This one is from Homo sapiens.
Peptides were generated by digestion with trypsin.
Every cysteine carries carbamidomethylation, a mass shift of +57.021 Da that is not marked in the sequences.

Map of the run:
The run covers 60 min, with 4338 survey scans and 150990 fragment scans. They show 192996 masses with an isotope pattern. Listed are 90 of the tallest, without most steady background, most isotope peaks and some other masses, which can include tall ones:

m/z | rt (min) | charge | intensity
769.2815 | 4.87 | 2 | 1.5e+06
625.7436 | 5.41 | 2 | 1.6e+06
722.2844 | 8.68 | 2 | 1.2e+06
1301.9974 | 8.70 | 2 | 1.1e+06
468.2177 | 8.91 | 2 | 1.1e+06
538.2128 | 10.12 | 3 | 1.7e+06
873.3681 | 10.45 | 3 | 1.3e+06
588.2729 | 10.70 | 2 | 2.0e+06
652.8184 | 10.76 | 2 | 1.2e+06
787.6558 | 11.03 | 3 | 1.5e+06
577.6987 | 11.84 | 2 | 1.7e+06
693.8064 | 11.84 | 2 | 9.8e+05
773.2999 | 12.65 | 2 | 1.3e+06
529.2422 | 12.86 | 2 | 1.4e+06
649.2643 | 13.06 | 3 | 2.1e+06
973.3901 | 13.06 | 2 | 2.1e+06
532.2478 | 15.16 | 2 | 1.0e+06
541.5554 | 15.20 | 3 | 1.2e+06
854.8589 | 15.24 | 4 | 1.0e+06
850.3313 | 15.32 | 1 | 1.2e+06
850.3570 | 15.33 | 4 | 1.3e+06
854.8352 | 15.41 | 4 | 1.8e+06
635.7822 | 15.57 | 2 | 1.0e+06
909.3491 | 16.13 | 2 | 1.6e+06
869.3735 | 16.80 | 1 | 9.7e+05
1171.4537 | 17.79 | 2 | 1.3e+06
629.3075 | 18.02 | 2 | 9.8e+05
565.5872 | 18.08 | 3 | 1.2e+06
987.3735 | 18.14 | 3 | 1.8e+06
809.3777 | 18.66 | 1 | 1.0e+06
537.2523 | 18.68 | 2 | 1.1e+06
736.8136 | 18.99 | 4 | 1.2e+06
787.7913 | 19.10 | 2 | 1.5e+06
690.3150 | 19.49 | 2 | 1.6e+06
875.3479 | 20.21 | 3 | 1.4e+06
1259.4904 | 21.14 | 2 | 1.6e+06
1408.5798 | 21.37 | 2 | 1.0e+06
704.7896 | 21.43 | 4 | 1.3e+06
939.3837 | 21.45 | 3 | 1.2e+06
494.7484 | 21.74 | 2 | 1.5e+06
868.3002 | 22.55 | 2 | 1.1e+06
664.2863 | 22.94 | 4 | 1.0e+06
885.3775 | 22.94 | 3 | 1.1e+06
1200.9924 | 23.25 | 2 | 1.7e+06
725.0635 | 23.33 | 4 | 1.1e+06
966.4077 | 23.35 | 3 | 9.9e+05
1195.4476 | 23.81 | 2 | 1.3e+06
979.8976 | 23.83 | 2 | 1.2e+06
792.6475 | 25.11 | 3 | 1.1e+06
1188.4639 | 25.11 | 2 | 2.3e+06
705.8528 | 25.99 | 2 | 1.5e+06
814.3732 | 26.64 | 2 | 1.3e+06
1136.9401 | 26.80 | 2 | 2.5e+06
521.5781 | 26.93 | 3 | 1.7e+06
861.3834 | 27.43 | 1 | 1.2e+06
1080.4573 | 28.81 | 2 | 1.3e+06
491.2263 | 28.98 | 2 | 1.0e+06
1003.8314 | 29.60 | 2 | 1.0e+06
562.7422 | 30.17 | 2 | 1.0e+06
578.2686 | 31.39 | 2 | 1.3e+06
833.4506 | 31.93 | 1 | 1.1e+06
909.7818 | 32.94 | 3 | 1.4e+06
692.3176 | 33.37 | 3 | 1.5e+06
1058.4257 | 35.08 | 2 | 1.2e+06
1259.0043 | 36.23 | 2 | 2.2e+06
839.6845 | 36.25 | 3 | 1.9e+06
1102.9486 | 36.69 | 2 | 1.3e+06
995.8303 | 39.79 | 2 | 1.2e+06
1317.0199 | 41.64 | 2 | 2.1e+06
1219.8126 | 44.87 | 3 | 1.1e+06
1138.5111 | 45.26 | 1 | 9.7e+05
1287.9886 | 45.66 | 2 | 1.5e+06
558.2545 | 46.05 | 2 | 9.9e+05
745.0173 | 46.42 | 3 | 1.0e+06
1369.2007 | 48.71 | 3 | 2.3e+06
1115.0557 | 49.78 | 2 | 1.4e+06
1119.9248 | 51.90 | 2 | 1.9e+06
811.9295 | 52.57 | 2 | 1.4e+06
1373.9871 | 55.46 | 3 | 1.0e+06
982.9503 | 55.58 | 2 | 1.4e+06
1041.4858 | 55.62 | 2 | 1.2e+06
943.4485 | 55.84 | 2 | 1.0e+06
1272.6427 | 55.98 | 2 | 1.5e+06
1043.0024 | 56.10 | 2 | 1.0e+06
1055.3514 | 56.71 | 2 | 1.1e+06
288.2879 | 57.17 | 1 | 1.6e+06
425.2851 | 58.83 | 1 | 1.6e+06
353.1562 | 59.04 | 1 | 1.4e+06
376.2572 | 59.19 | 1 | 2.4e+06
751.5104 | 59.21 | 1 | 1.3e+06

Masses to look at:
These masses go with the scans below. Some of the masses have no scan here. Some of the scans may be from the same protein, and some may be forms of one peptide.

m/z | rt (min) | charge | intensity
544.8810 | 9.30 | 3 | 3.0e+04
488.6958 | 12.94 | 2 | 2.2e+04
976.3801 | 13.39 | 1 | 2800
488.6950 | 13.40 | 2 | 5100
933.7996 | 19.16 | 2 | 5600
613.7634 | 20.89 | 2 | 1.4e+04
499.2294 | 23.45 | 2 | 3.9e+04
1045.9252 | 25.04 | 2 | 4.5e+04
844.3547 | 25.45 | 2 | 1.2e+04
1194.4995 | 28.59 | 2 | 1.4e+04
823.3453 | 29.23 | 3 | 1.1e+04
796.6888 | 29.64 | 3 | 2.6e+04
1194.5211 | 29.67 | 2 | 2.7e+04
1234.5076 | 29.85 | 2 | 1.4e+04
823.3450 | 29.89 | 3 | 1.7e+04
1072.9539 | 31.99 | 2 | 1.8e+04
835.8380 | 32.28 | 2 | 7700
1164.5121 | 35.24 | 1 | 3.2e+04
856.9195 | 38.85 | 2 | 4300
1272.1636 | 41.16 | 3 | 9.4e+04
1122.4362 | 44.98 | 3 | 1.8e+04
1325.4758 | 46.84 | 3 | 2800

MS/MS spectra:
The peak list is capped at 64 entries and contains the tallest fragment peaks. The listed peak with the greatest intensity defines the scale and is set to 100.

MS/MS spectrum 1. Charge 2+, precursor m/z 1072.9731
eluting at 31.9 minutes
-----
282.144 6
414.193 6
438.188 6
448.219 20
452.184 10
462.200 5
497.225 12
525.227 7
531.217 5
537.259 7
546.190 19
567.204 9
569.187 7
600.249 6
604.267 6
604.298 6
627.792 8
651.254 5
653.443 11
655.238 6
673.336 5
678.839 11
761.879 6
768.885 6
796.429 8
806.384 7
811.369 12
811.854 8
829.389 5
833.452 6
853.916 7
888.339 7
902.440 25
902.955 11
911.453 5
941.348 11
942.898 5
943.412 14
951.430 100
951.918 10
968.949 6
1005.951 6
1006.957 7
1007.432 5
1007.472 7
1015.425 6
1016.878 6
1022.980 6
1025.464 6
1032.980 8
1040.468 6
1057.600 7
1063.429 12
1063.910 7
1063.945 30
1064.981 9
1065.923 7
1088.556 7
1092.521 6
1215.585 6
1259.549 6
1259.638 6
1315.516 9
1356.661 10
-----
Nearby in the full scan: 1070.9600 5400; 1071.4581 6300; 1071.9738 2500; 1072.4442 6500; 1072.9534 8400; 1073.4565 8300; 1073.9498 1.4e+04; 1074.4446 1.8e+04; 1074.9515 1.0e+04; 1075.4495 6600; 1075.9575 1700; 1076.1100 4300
Possible identities:
* DQPPSPS(ph)PPPQSEALSSTSR | strong
Peak assignments:
537.259 y5
1356.661 y13
678.839 y13++
951.430 y18++
525.227 b5
761.879 y15-H3PO4++
853.916 y17-H3PO4++
902.440 y18-H3PO4++
604.267 b6-H2O
282.144 internal-PPS
546.190 internal-PPSPS(ph)

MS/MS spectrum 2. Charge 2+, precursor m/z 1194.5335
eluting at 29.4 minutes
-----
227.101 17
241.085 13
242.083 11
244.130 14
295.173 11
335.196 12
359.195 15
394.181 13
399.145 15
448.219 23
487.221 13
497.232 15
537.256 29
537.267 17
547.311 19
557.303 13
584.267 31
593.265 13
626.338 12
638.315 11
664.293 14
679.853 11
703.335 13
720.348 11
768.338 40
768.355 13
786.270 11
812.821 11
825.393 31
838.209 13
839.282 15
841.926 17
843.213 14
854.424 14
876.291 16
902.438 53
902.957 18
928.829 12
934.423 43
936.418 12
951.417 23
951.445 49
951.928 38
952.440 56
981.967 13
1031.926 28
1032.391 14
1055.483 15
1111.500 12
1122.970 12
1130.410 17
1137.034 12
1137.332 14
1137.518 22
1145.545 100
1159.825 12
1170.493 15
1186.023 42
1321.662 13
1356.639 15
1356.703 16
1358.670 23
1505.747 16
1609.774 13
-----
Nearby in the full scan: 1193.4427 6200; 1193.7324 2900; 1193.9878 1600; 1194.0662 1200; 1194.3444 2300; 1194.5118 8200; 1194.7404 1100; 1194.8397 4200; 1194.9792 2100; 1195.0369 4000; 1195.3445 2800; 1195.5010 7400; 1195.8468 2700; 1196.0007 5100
Against scan 1, this peptide measures about 243.12 Da heavier. Shared peaks include scan 1's y5 and y18++. Moved by the same mass: scan 1's b5 to 768.355 (b7 here).
Possible identities:
* DKDQPPSPSPPPQS(ph)EALSSTSR | weak
* DKDQPPSPS(ph)PPPQSEALSSTSR | very weak
Too few site-determining ions to place the modification firmly.
Peak assignments for the leading candidate:
537.267 y5
951.445 y18++
1137.034 y21++
244.130 b2
487.221 b4
584.267 b5
768.355 b7
952.440 b9
1609.774 y16-H3PO4
902.438 y18-H3PO4++
227.101 b2-NH3
664.293 b6-NH3
934.423 b9-H2O
1145.545 prec-H3PO4++
1186.023 prec-NH3++
359.195 internal-ALSS

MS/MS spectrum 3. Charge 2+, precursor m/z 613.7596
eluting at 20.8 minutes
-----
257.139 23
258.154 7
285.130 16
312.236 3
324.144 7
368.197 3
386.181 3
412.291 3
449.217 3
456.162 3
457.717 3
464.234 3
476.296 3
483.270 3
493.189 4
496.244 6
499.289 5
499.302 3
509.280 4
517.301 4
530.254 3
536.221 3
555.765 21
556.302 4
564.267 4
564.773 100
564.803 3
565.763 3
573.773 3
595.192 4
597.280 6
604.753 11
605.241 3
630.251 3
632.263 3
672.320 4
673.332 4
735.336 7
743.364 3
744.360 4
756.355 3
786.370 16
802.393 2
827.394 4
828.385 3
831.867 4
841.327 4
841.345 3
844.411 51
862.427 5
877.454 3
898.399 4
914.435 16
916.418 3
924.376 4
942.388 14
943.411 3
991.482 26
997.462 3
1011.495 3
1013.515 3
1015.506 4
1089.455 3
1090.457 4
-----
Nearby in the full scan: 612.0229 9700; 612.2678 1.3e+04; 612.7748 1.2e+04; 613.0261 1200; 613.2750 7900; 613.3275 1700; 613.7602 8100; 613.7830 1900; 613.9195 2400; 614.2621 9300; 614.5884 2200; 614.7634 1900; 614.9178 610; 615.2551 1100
Possible identities:
* HFTEDIQT(ph)R | very strong
Peak assignments:
597.280 y4
841.345 y6
942.388 y7
1089.455 y8
285.130 b2
386.181 b3
630.251 b5
258.154 y2-H3PO4
499.302 y4-H3PO4
743.364 y6-H3PO4
844.411 y7-H3PO4
924.376 y7-H2O
991.482 y8-H3PO4
496.244 y8-H3PO4++
536.221 y8-H2O++
257.139 a2
564.773 prec-H3PO4++
604.753 prec-H2O++
605.241 prec-NH3++
493.189 internal-FTED
1090.457 y8 M+1

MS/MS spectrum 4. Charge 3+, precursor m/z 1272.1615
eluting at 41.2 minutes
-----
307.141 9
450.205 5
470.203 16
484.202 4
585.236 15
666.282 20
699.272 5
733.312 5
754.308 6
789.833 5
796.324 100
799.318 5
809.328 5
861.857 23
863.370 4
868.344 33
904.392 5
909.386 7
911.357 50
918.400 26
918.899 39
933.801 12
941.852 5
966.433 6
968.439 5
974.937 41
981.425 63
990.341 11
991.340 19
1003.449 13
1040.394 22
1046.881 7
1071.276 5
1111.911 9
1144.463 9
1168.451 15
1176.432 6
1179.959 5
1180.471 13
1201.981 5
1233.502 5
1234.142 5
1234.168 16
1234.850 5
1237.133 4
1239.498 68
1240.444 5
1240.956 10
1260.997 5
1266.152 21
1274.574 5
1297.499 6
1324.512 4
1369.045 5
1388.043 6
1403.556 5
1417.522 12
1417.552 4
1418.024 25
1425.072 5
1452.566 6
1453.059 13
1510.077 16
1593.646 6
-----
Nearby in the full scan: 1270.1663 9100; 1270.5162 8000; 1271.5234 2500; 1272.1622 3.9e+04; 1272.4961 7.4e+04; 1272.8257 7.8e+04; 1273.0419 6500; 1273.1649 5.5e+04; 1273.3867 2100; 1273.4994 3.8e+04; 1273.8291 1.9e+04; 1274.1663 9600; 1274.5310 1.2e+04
Possible identities:
* GSAPHSESDLPEQEEEILGS(ph)DDDEQEDPNDYCK | very strong
Peak assignments:
307.141 y2
470.203 y3
585.236 y4
699.272 y5
796.324 y6
911.357 y7
1040.394 y8
1168.451 y9
1297.499 y10
933.801 y15++
990.341 y16++
1046.881 y17++
1240.444 y20++
1417.522 y23++
450.205 b5
666.282 b7
868.344 b9
981.425 b10
1593.646 b15
861.857 b16++
918.400 b17++
974.937 b18++
1003.449 b19++
1144.463 b21++
1201.981 b22++
1388.043 b25++
1452.566 b26++
1510.077 b27++
1425.072 y24-H3PO4++
909.386 b17-H2O++
966.433 b18-NH3++
1403.556 b26-H3PO4++
1239.498 prec-H3PO4+++
1266.152 prec-H2O+++
484.202 internal-PEQE
918.899 b17++ M+1
1240.956 y20++ M+1
1418.024 y23++ M+1
1453.059 b26++ M+1

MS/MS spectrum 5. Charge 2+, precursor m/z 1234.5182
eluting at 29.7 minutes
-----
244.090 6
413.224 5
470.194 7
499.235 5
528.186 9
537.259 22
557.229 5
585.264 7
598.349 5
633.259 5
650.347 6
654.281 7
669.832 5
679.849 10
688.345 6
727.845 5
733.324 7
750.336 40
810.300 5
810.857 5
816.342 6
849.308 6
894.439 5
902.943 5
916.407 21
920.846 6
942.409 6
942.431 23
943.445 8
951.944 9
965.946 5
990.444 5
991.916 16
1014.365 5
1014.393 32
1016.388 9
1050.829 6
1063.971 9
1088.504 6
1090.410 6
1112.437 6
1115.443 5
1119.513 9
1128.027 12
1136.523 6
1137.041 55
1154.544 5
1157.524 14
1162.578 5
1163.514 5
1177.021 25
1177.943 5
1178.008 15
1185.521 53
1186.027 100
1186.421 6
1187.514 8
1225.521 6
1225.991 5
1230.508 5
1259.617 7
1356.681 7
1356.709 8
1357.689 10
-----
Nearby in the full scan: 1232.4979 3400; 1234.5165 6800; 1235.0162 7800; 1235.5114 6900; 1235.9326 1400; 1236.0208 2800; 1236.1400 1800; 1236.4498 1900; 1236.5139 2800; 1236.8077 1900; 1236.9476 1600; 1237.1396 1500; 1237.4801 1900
Possible identities:
* DKDQPPS(ph)PS(ph)PPPQSEALSSTSR | strong
Peak assignments:
537.259 y5
650.347 y6
1162.578 y11
1259.617 y12
1356.681 y13
810.857 y15++
1177.021 y21++
669.832 y13-H2O++
942.431 y18-H3PO4++
1063.971 y20-H3PO4++
1128.027 y21-H3PO4++
470.194 b4-NH3
750.336 b7-H3PO4
1014.393 b9-H3PO4
1185.521 prec-H3PO4++
1225.521 prec-H2O++
1225.991 prec-NH3++
1186.027 prec-H3PO4++ M+1
1357.689 y13 M+1

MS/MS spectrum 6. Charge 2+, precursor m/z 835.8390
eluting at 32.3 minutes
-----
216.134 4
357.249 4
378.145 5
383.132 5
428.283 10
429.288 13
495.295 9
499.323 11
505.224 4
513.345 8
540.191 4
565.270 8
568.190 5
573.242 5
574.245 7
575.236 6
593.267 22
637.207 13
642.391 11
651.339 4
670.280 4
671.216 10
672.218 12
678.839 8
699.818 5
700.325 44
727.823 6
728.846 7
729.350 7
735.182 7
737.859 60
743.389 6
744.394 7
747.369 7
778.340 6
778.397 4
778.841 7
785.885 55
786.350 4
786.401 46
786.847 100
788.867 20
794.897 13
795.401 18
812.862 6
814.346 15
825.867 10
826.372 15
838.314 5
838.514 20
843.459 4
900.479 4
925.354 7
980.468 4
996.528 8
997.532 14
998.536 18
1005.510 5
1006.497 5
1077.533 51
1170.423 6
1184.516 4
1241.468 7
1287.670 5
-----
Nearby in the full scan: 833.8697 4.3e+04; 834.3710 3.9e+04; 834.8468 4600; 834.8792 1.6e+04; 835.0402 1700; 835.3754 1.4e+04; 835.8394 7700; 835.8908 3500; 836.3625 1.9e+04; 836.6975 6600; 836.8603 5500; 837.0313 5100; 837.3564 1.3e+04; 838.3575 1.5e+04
Possible identities:
* (pyro)-QEES(ph)ES(ph)PVERPLK | strong
Peak assignments:
357.249 y3
513.345 y4
642.391 y5
838.514 y7
1005.510 y8
568.190 b5-H3PO4
735.182 b6-H3PO4
786.847 prec-H3PO4++

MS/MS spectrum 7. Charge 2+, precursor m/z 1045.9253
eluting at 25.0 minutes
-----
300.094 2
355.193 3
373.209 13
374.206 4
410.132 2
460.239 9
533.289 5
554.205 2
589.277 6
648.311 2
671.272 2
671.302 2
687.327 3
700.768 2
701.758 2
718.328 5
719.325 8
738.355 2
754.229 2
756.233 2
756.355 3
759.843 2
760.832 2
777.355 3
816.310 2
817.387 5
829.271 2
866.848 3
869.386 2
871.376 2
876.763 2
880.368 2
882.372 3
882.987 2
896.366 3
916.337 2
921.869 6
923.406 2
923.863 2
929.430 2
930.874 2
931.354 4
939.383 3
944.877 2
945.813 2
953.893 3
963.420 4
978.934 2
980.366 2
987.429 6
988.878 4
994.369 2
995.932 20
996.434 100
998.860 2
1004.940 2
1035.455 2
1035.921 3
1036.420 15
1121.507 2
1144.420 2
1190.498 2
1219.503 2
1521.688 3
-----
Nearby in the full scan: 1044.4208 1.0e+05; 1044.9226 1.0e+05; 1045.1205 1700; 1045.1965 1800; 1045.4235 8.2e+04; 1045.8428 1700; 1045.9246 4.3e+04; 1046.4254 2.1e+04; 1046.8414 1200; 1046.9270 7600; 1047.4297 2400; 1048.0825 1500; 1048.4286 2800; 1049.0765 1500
Possible identities: unassigned

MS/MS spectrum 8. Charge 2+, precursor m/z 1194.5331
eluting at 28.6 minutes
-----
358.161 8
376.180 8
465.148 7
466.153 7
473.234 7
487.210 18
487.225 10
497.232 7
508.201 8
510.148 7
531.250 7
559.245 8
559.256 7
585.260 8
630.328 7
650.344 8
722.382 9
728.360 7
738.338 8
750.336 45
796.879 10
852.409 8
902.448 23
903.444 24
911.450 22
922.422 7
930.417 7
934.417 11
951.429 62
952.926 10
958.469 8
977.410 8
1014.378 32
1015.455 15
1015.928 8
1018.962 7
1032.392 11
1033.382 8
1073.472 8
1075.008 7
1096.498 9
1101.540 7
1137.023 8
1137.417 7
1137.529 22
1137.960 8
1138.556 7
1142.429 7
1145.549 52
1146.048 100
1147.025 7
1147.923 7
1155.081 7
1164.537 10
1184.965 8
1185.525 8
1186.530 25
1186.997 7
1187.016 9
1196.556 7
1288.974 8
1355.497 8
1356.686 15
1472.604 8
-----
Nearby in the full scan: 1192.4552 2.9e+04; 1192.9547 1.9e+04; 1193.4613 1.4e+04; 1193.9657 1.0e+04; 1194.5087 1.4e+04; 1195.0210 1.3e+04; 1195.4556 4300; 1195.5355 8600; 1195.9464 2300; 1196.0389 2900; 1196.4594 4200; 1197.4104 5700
Relative to scan 5, this peptide measures about 79.97 Da lighter. The peaks in common include scan 5's y6 and y13. Shifted by that mass, divided by the ion's charge: that scan's y21++ to 1137.023.
Possible identities:
* DKDQPPS(ph)PSPPPQSEALSSTSR | weak
* DKDQPPSPS(ph)PPPQSEALSSTSR | very weak
Too few site-determining ions to place the modification firmly.
Peak assignments for the leading candidate:
650.344 y6
1356.686 y13
951.429 y18++
1015.455 y19++
1137.023 y21++
487.210 b4
1032.392 b9
902.448 y18-H3PO4++
750.336 b7-H3PO4
934.417 b9-H3PO4
1014.378 b9-H2O
1145.549 prec-H3PO4++
1185.525 prec-H2O++
1146.048 prec-H3PO4++ M+1

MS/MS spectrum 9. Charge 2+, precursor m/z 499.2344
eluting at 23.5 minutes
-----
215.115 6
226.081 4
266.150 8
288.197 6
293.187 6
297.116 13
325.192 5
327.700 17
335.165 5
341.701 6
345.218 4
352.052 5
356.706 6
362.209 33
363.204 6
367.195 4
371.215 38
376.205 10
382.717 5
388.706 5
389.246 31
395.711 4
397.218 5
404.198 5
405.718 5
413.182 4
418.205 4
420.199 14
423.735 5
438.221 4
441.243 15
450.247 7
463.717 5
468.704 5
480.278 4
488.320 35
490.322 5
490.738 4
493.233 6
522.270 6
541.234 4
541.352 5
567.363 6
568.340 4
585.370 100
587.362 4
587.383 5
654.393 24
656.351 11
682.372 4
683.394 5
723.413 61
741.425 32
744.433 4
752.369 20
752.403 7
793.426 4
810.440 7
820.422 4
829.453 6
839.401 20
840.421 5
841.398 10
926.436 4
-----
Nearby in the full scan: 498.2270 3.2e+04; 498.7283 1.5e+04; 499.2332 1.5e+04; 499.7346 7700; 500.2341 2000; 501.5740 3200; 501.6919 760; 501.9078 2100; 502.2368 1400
Possible identities:
* ASSS(ph)PVTLR | very strong
Peak assignments:
389.246 y3
488.320 y4
585.370 y5
293.187 y5++
752.369 y6
839.401 y7
420.199 y7++
926.436 y8
463.717 y8++
567.363 y5-H2O
568.340 y5-NH3
654.393 y6-H3PO4
327.700 y6-H3PO4++
741.425 y7-H3PO4
371.215 y7-H3PO4++
450.247 prec-H3PO4++

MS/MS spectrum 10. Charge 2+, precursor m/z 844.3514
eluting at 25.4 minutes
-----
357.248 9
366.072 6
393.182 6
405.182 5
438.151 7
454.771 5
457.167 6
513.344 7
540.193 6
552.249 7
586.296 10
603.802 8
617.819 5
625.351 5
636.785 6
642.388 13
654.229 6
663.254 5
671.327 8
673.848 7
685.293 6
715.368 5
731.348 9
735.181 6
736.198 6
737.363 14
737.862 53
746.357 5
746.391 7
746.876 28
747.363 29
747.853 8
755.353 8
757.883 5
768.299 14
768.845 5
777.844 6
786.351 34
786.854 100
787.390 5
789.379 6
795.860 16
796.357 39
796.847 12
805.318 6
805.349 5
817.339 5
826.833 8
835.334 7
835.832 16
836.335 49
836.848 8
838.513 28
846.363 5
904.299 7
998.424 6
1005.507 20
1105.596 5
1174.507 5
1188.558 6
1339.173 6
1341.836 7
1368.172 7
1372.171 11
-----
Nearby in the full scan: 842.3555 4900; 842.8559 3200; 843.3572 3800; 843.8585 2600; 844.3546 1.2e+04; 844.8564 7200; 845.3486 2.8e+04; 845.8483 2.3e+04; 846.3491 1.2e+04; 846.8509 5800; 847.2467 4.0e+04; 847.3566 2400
Compared with scan 6, this peptide measures about 17.02 Da heavier. Recurring here: scan 6's y3, y4, y5, y7 and y8.
Possible identities:
* QEES(ph)ES(ph)PVERPLK | strong
Peak assignments:
357.248 y3
513.344 y4
642.388 y5
838.513 y7
1005.507 y8
835.334 prec-H2O++
835.832 prec-NH3++

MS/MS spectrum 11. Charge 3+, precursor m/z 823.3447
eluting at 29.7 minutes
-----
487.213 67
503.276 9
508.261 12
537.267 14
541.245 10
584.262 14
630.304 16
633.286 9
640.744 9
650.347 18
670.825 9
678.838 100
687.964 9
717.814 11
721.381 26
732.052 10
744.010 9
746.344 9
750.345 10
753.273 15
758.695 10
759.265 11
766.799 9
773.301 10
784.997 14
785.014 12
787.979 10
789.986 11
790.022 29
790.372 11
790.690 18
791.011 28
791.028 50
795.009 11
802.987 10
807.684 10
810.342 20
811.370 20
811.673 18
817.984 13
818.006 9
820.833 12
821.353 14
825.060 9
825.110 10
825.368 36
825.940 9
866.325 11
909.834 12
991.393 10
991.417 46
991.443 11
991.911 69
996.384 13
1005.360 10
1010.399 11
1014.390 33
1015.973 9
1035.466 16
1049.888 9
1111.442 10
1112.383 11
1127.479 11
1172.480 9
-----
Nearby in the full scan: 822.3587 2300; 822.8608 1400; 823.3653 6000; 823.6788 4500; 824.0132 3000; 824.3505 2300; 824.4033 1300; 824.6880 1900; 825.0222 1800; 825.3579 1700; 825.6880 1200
Possible identities:
* DKDQPPS(ph)PS(ph)PPPQSEALSSTSR | strong
Peak assignments:
537.267 y5
650.347 y6
721.381 y7
630.304 y12++
678.838 y13++
991.417 y18++
487.213 b4
584.262 b5
1112.383 b9
750.345 b7-H3PO4
1014.390 b9-H3PO4
1111.442 b10-H3PO4
790.690 prec-H3PO4+++
791.028 prec-H3PO4+++ M+1
991.911 y18++ M+1

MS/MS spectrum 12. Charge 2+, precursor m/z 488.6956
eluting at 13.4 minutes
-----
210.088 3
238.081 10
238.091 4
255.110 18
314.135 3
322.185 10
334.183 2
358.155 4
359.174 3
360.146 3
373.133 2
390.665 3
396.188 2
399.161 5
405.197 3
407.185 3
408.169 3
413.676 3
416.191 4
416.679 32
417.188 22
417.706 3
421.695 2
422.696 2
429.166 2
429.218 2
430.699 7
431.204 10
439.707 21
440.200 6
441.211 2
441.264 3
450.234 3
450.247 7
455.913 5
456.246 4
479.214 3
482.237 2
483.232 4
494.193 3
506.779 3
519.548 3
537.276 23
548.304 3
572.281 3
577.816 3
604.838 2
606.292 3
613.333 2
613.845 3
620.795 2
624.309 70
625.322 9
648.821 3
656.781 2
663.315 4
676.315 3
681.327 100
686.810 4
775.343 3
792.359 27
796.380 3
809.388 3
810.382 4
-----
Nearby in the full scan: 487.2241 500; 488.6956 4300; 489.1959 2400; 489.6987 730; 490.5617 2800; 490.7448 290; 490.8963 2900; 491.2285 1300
Possible identities:
* S(ph)QGSSQFR | very strong
Peak assignments:
322.185 y2
450.247 y3
537.276 y4
624.309 y5
681.327 y6
809.388 y7
405.197 y7++
606.292 y5-H2O
663.315 y6-H2O
792.359 y7-NH3
396.188 y7-H2O++
255.110 b3-H3PO4
429.166 b5-H3PO4
439.707 prec-H3PO4++

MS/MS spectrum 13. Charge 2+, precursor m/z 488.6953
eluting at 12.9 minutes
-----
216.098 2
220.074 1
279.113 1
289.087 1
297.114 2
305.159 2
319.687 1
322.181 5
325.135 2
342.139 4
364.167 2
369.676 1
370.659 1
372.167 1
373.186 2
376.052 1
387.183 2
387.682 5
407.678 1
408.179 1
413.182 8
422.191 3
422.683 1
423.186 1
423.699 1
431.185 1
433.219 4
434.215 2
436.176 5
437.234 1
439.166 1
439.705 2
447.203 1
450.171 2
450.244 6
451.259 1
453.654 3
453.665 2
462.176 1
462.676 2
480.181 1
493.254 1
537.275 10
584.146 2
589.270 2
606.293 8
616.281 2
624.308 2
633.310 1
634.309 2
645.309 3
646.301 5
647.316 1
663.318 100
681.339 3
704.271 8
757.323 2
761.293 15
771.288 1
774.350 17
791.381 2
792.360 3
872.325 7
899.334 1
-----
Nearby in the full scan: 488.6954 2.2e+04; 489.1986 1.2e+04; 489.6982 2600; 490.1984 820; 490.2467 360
Possible identities:
* SQGS(ph)SQFR | very strong
Peak assignments:
450.244 y3
537.275 y4
704.271 y5
761.293 y6
216.098 b2
305.159 y2-NH3
433.219 y3-NH3
606.293 y5-H3PO4
663.318 y6-H3PO4
791.381 y7-H3PO4
872.325 y7-NH3
436.176 y7-H2O++
342.139 b4-H3PO4
439.705 prec-H3PO4++
480.181 prec-NH3++

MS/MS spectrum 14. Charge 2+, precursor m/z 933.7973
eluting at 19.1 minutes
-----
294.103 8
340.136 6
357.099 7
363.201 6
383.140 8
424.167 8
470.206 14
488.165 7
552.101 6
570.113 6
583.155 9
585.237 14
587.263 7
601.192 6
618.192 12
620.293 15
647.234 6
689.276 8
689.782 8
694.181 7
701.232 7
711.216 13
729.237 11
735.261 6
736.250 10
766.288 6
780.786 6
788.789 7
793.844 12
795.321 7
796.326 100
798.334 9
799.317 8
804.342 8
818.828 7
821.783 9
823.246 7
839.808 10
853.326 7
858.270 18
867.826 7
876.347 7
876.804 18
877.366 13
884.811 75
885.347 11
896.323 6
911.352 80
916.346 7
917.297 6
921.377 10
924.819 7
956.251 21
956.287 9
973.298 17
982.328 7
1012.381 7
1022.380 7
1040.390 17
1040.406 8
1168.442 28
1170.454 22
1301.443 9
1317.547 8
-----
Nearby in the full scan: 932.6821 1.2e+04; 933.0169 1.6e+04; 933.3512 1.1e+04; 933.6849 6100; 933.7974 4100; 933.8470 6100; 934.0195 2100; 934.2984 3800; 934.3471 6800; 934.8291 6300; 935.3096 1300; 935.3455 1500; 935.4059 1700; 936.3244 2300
Relative to scan 4, the neutral mass is about 1947.88 Da lighter. The peaks in common include that scan's y3, y4, y6, y7, y8 and y9.
Possible identities:
* GS(ph)DDDEQEDPNDYCK | very strong
Peak assignments:
470.206 y3
585.237 y4
796.326 y6
911.352 y7
1040.406 y8
1168.442 y9
821.783 y13++
570.113 b5
956.251 b8
1022.380 y8-H2O
357.099 b4-H3PO4
552.101 b5-H2O
729.237 b7-H3PO4
858.270 b8-H3PO4
973.298 b9-H3PO4
884.811 prec-H3PO4++

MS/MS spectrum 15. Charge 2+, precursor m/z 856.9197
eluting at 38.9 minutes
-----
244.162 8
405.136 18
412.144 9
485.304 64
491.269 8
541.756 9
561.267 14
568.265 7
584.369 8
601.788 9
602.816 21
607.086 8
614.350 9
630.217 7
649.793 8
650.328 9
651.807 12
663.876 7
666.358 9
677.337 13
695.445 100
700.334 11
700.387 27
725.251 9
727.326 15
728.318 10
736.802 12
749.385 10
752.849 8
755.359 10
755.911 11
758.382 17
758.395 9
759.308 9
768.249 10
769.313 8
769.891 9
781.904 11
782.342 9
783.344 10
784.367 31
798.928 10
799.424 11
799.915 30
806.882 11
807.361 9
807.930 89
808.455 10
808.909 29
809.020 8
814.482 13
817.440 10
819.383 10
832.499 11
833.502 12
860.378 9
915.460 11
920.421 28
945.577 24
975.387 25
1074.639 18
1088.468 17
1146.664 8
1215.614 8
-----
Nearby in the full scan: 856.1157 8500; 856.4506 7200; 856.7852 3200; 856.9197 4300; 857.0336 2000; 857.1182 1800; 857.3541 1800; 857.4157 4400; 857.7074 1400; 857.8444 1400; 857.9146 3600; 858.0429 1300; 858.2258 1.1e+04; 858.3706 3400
Possible identities:
* SQGS(ph)QAELHPLPQLK | strong
* S(ph)QGSQAELHPLPQLK | very weak
Too few site-determining ions to place the modification firmly.
Peak assignments for the leading candidate:
485.304 y4
695.445 y6
832.499 y7
945.577 y8
1074.639 y9
749.385 y13++
768.249 b7
727.326 b13++
700.387 y13-H3PO4++
920.421 b9-H3PO4
807.930 prec-H3PO4++

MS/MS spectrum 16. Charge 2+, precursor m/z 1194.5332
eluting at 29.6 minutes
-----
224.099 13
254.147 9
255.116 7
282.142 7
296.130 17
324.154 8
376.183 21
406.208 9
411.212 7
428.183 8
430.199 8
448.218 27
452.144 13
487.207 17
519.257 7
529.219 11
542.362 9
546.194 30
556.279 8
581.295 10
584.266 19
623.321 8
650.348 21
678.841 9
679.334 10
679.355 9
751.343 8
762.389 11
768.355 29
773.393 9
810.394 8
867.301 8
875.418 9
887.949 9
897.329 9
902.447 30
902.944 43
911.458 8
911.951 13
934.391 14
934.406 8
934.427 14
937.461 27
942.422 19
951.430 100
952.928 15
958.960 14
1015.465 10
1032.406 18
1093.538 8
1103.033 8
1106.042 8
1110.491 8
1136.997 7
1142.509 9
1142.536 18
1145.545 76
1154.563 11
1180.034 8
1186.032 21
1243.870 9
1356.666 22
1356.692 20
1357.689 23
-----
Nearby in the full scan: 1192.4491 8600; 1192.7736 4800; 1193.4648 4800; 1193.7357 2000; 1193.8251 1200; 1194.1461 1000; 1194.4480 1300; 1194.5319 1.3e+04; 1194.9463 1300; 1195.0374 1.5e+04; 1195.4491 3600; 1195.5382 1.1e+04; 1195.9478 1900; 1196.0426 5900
Against scan 11, the neutral mass is about 79.96 Da lighter. Shared peaks include scan 11's b4, b5, y6 and y13++. Shifted by that mass, divided by the ion's charge: that scan's b9 to 1032.406, y18++ to 951.430.
Possible identities:
* DKDQPPSPS(ph)PPPQSEALSSTSR | strong
Peak assignments:
650.348 y6
937.461 y9
1356.666 y13
678.841 y13++
951.430 y18++
1015.465 y19++
487.207 b4
584.266 b5
768.355 b7
1032.406 b9
519.257 y5-H2O
902.447 y18-H3PO4++
942.422 y18-H2O++
934.427 b9-H3PO4
1145.545 prec-H3PO4++
1186.032 prec-NH3++
546.194 internal-PPSPS(ph)
902.944 y18-H3PO4++ M+1

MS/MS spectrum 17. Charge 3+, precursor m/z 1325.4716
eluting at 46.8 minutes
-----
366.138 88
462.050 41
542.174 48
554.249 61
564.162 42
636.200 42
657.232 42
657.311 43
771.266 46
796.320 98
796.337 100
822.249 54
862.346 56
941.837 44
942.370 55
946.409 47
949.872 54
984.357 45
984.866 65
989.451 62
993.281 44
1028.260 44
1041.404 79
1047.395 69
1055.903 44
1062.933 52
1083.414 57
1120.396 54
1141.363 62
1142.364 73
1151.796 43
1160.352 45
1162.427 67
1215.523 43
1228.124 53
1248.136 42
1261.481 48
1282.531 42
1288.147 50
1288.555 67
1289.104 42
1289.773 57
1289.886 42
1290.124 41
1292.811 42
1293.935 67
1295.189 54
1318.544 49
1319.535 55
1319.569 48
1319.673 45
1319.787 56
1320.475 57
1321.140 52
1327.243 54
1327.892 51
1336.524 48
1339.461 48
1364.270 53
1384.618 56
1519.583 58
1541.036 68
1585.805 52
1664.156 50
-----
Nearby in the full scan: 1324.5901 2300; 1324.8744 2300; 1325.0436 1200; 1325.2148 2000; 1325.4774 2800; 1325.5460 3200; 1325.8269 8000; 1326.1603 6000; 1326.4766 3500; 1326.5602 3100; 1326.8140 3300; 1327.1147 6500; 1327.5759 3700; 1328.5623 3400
Possible identities:
* GSAPHS(ph)ES(ph)DLPEQEEEILGS(ph)DDDEQEDPNDYCK | very weak
* GS(ph)APHSES(ph)DLPEQEEEILGS(ph)DDDEQEDPNDYCK | very weak
* GS(ph)APHS(ph)ESDLPEQEEEILGS(ph)DDDEQEDPNDYCK | very weak
Too few site-determining ions to place the modification firmly.
Peak assignments for the leading candidate:
796.337 y6
1028.260 b9
1141.363 b10
941.837 b16++
1083.414 b19++
1339.461 b23++
1541.036 b27-H3PO4++
1292.811 prec-H3PO4+++
1319.787 prec-NH3+++
1142.364 b10 M+1

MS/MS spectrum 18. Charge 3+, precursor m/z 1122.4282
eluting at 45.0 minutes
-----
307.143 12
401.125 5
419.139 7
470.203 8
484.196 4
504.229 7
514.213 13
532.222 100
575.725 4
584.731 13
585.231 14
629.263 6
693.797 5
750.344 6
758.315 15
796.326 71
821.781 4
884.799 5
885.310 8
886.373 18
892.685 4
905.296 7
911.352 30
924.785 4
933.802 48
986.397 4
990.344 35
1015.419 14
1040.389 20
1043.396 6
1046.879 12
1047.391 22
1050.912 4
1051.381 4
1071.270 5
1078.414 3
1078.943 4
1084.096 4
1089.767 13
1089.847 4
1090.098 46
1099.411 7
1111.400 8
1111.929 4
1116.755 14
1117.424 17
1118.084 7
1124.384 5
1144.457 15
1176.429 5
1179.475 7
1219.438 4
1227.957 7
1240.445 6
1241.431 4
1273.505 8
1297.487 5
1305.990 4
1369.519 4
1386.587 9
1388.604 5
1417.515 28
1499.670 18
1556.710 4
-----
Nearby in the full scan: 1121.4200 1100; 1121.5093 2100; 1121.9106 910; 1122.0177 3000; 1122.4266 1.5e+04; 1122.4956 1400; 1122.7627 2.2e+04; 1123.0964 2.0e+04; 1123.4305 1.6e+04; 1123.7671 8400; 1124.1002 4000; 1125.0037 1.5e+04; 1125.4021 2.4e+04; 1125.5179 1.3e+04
Relative to scan 4, the neutral mass is about 449.20 Da lighter. Shared peaks include scan 4's y7, y8, y10, y15++, y16++, y17++, y20++ and y23++. Moved by the same mass: scan 4's b9 to 419.139 (b4 here), b10 to 532.222 (b5 here), b15 to 1144.457 (b10 here).
Possible identities:
* SESDLPEQEEEILGS(ph)DDDEQEDPNDYCK | very strong
Peak assignments:
307.143 y2
470.203 y3
585.231 y4
796.326 y6
911.352 y7
1040.389 y8
584.731 y9++
1297.487 y10
821.781 y13++
905.296 y14++
933.802 y15++
990.344 y16++
1046.879 y17++
1111.400 y18++
1240.445 y20++
1417.515 y23++
419.139 b4
532.222 b5
758.315 b7
886.373 b8
1015.419 b9
1144.457 b10
1273.505 b11
1386.587 b12
1499.670 b13
1556.710 b14
575.725 y9-H2O++
884.799 y15-H3PO4++
924.785 y15-H2O++
401.125 b4-H2O
514.213 b5-H2O
504.229 a5
1089.767 prec-H3PO4+++
1116.755 prec-NH3+++
1090.098 prec-H3PO4+++ M+1

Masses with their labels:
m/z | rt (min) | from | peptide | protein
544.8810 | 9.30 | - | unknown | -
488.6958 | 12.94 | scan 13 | SQGS(ph)SQFR | PPP2R5A
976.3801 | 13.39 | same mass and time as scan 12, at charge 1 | S(ph)QGSSQFR | PPP2R5A
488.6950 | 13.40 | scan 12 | S(ph)QGSSQFR | PPP2R5A
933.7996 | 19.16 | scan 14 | GS(ph)DDDEQEDPNDYCK | SRPK1
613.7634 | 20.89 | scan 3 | HFTEDIQT(ph)R | SRPK1 (or a close relative)
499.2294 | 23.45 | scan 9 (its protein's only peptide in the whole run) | ASSS(ph)PVTLR | SLA (rests on one peptide)
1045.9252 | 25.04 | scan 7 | unknown | -
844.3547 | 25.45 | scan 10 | QEES(ph)ES(ph)PVERPLK | SRPK1
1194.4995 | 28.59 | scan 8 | DKDQPPS(ph)PSPPPQSEALSSTSR (site uncertain) | MON1B
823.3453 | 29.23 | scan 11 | DKDQPPS(ph)PS(ph)PPPQSEALSSTSR | MON1B
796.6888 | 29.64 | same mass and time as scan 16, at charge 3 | DKDQPPSPS(ph)PPPQSEALSSTSR | MON1B
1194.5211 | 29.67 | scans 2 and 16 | DKDQPPSPS(ph)PPPQSEALSSTSR | MON1B
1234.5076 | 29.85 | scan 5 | DKDQPPS(ph)PS(ph)PPPQSEALSSTSR | MON1B
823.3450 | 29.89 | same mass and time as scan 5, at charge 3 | DKDQPPS(ph)PS(ph)PPPQSEALSSTSR | MON1B
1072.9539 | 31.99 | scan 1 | DQPPSPS(ph)PPPQSEALSSTSR | MON1B
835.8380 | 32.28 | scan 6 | (pyro)-QEES(ph)ES(ph)PVERPLK | SRPK1
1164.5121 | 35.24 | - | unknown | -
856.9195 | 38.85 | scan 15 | SQGS(ph)QAELHPLPQLK (site uncertain) | PPP2R5A
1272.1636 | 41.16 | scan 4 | GSAPHSESDLPEQEEEILGS(ph)DDDEQEDPNDYCK | SRPK1
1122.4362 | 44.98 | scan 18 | SESDLPEQEEEILGS(ph)DDDEQEDPNDYCK | SRPK1
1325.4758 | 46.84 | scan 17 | GSAPHS(ph)ES(ph)DLPEQEEEILGS(ph)DDDEQEDPNDYCK (only a guess) | SRPK1, if the peptide is right

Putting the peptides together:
- Scans 1, 5, 8, 11 and 16: 2 peptides of Vacuolar fusion protein MON1 homolog B (MON1B, Q7L1V2). These scans cover residues 53-74 of its 547 residues. Scan 2 may belong here too.
- Scans 3, 4, 6, 10, 14 and 18: 5 peptides of SRSF protein kinase 1 (SRPK1, Q96SB4). These scans cover residues 32-64, 306-318 and 507-515 of its 655 residues. 1 of the peptides could also come from a close relative. Scan 17 may belong here too.
- Scans 12, 13 and 15: 2 peptides of Serine/threonine-protein phosphatase 2A 56 kDa regulatory subunit alpha isoform (PPP2R5A, Q15172). These scans cover residues 38-60 of its 486 residues.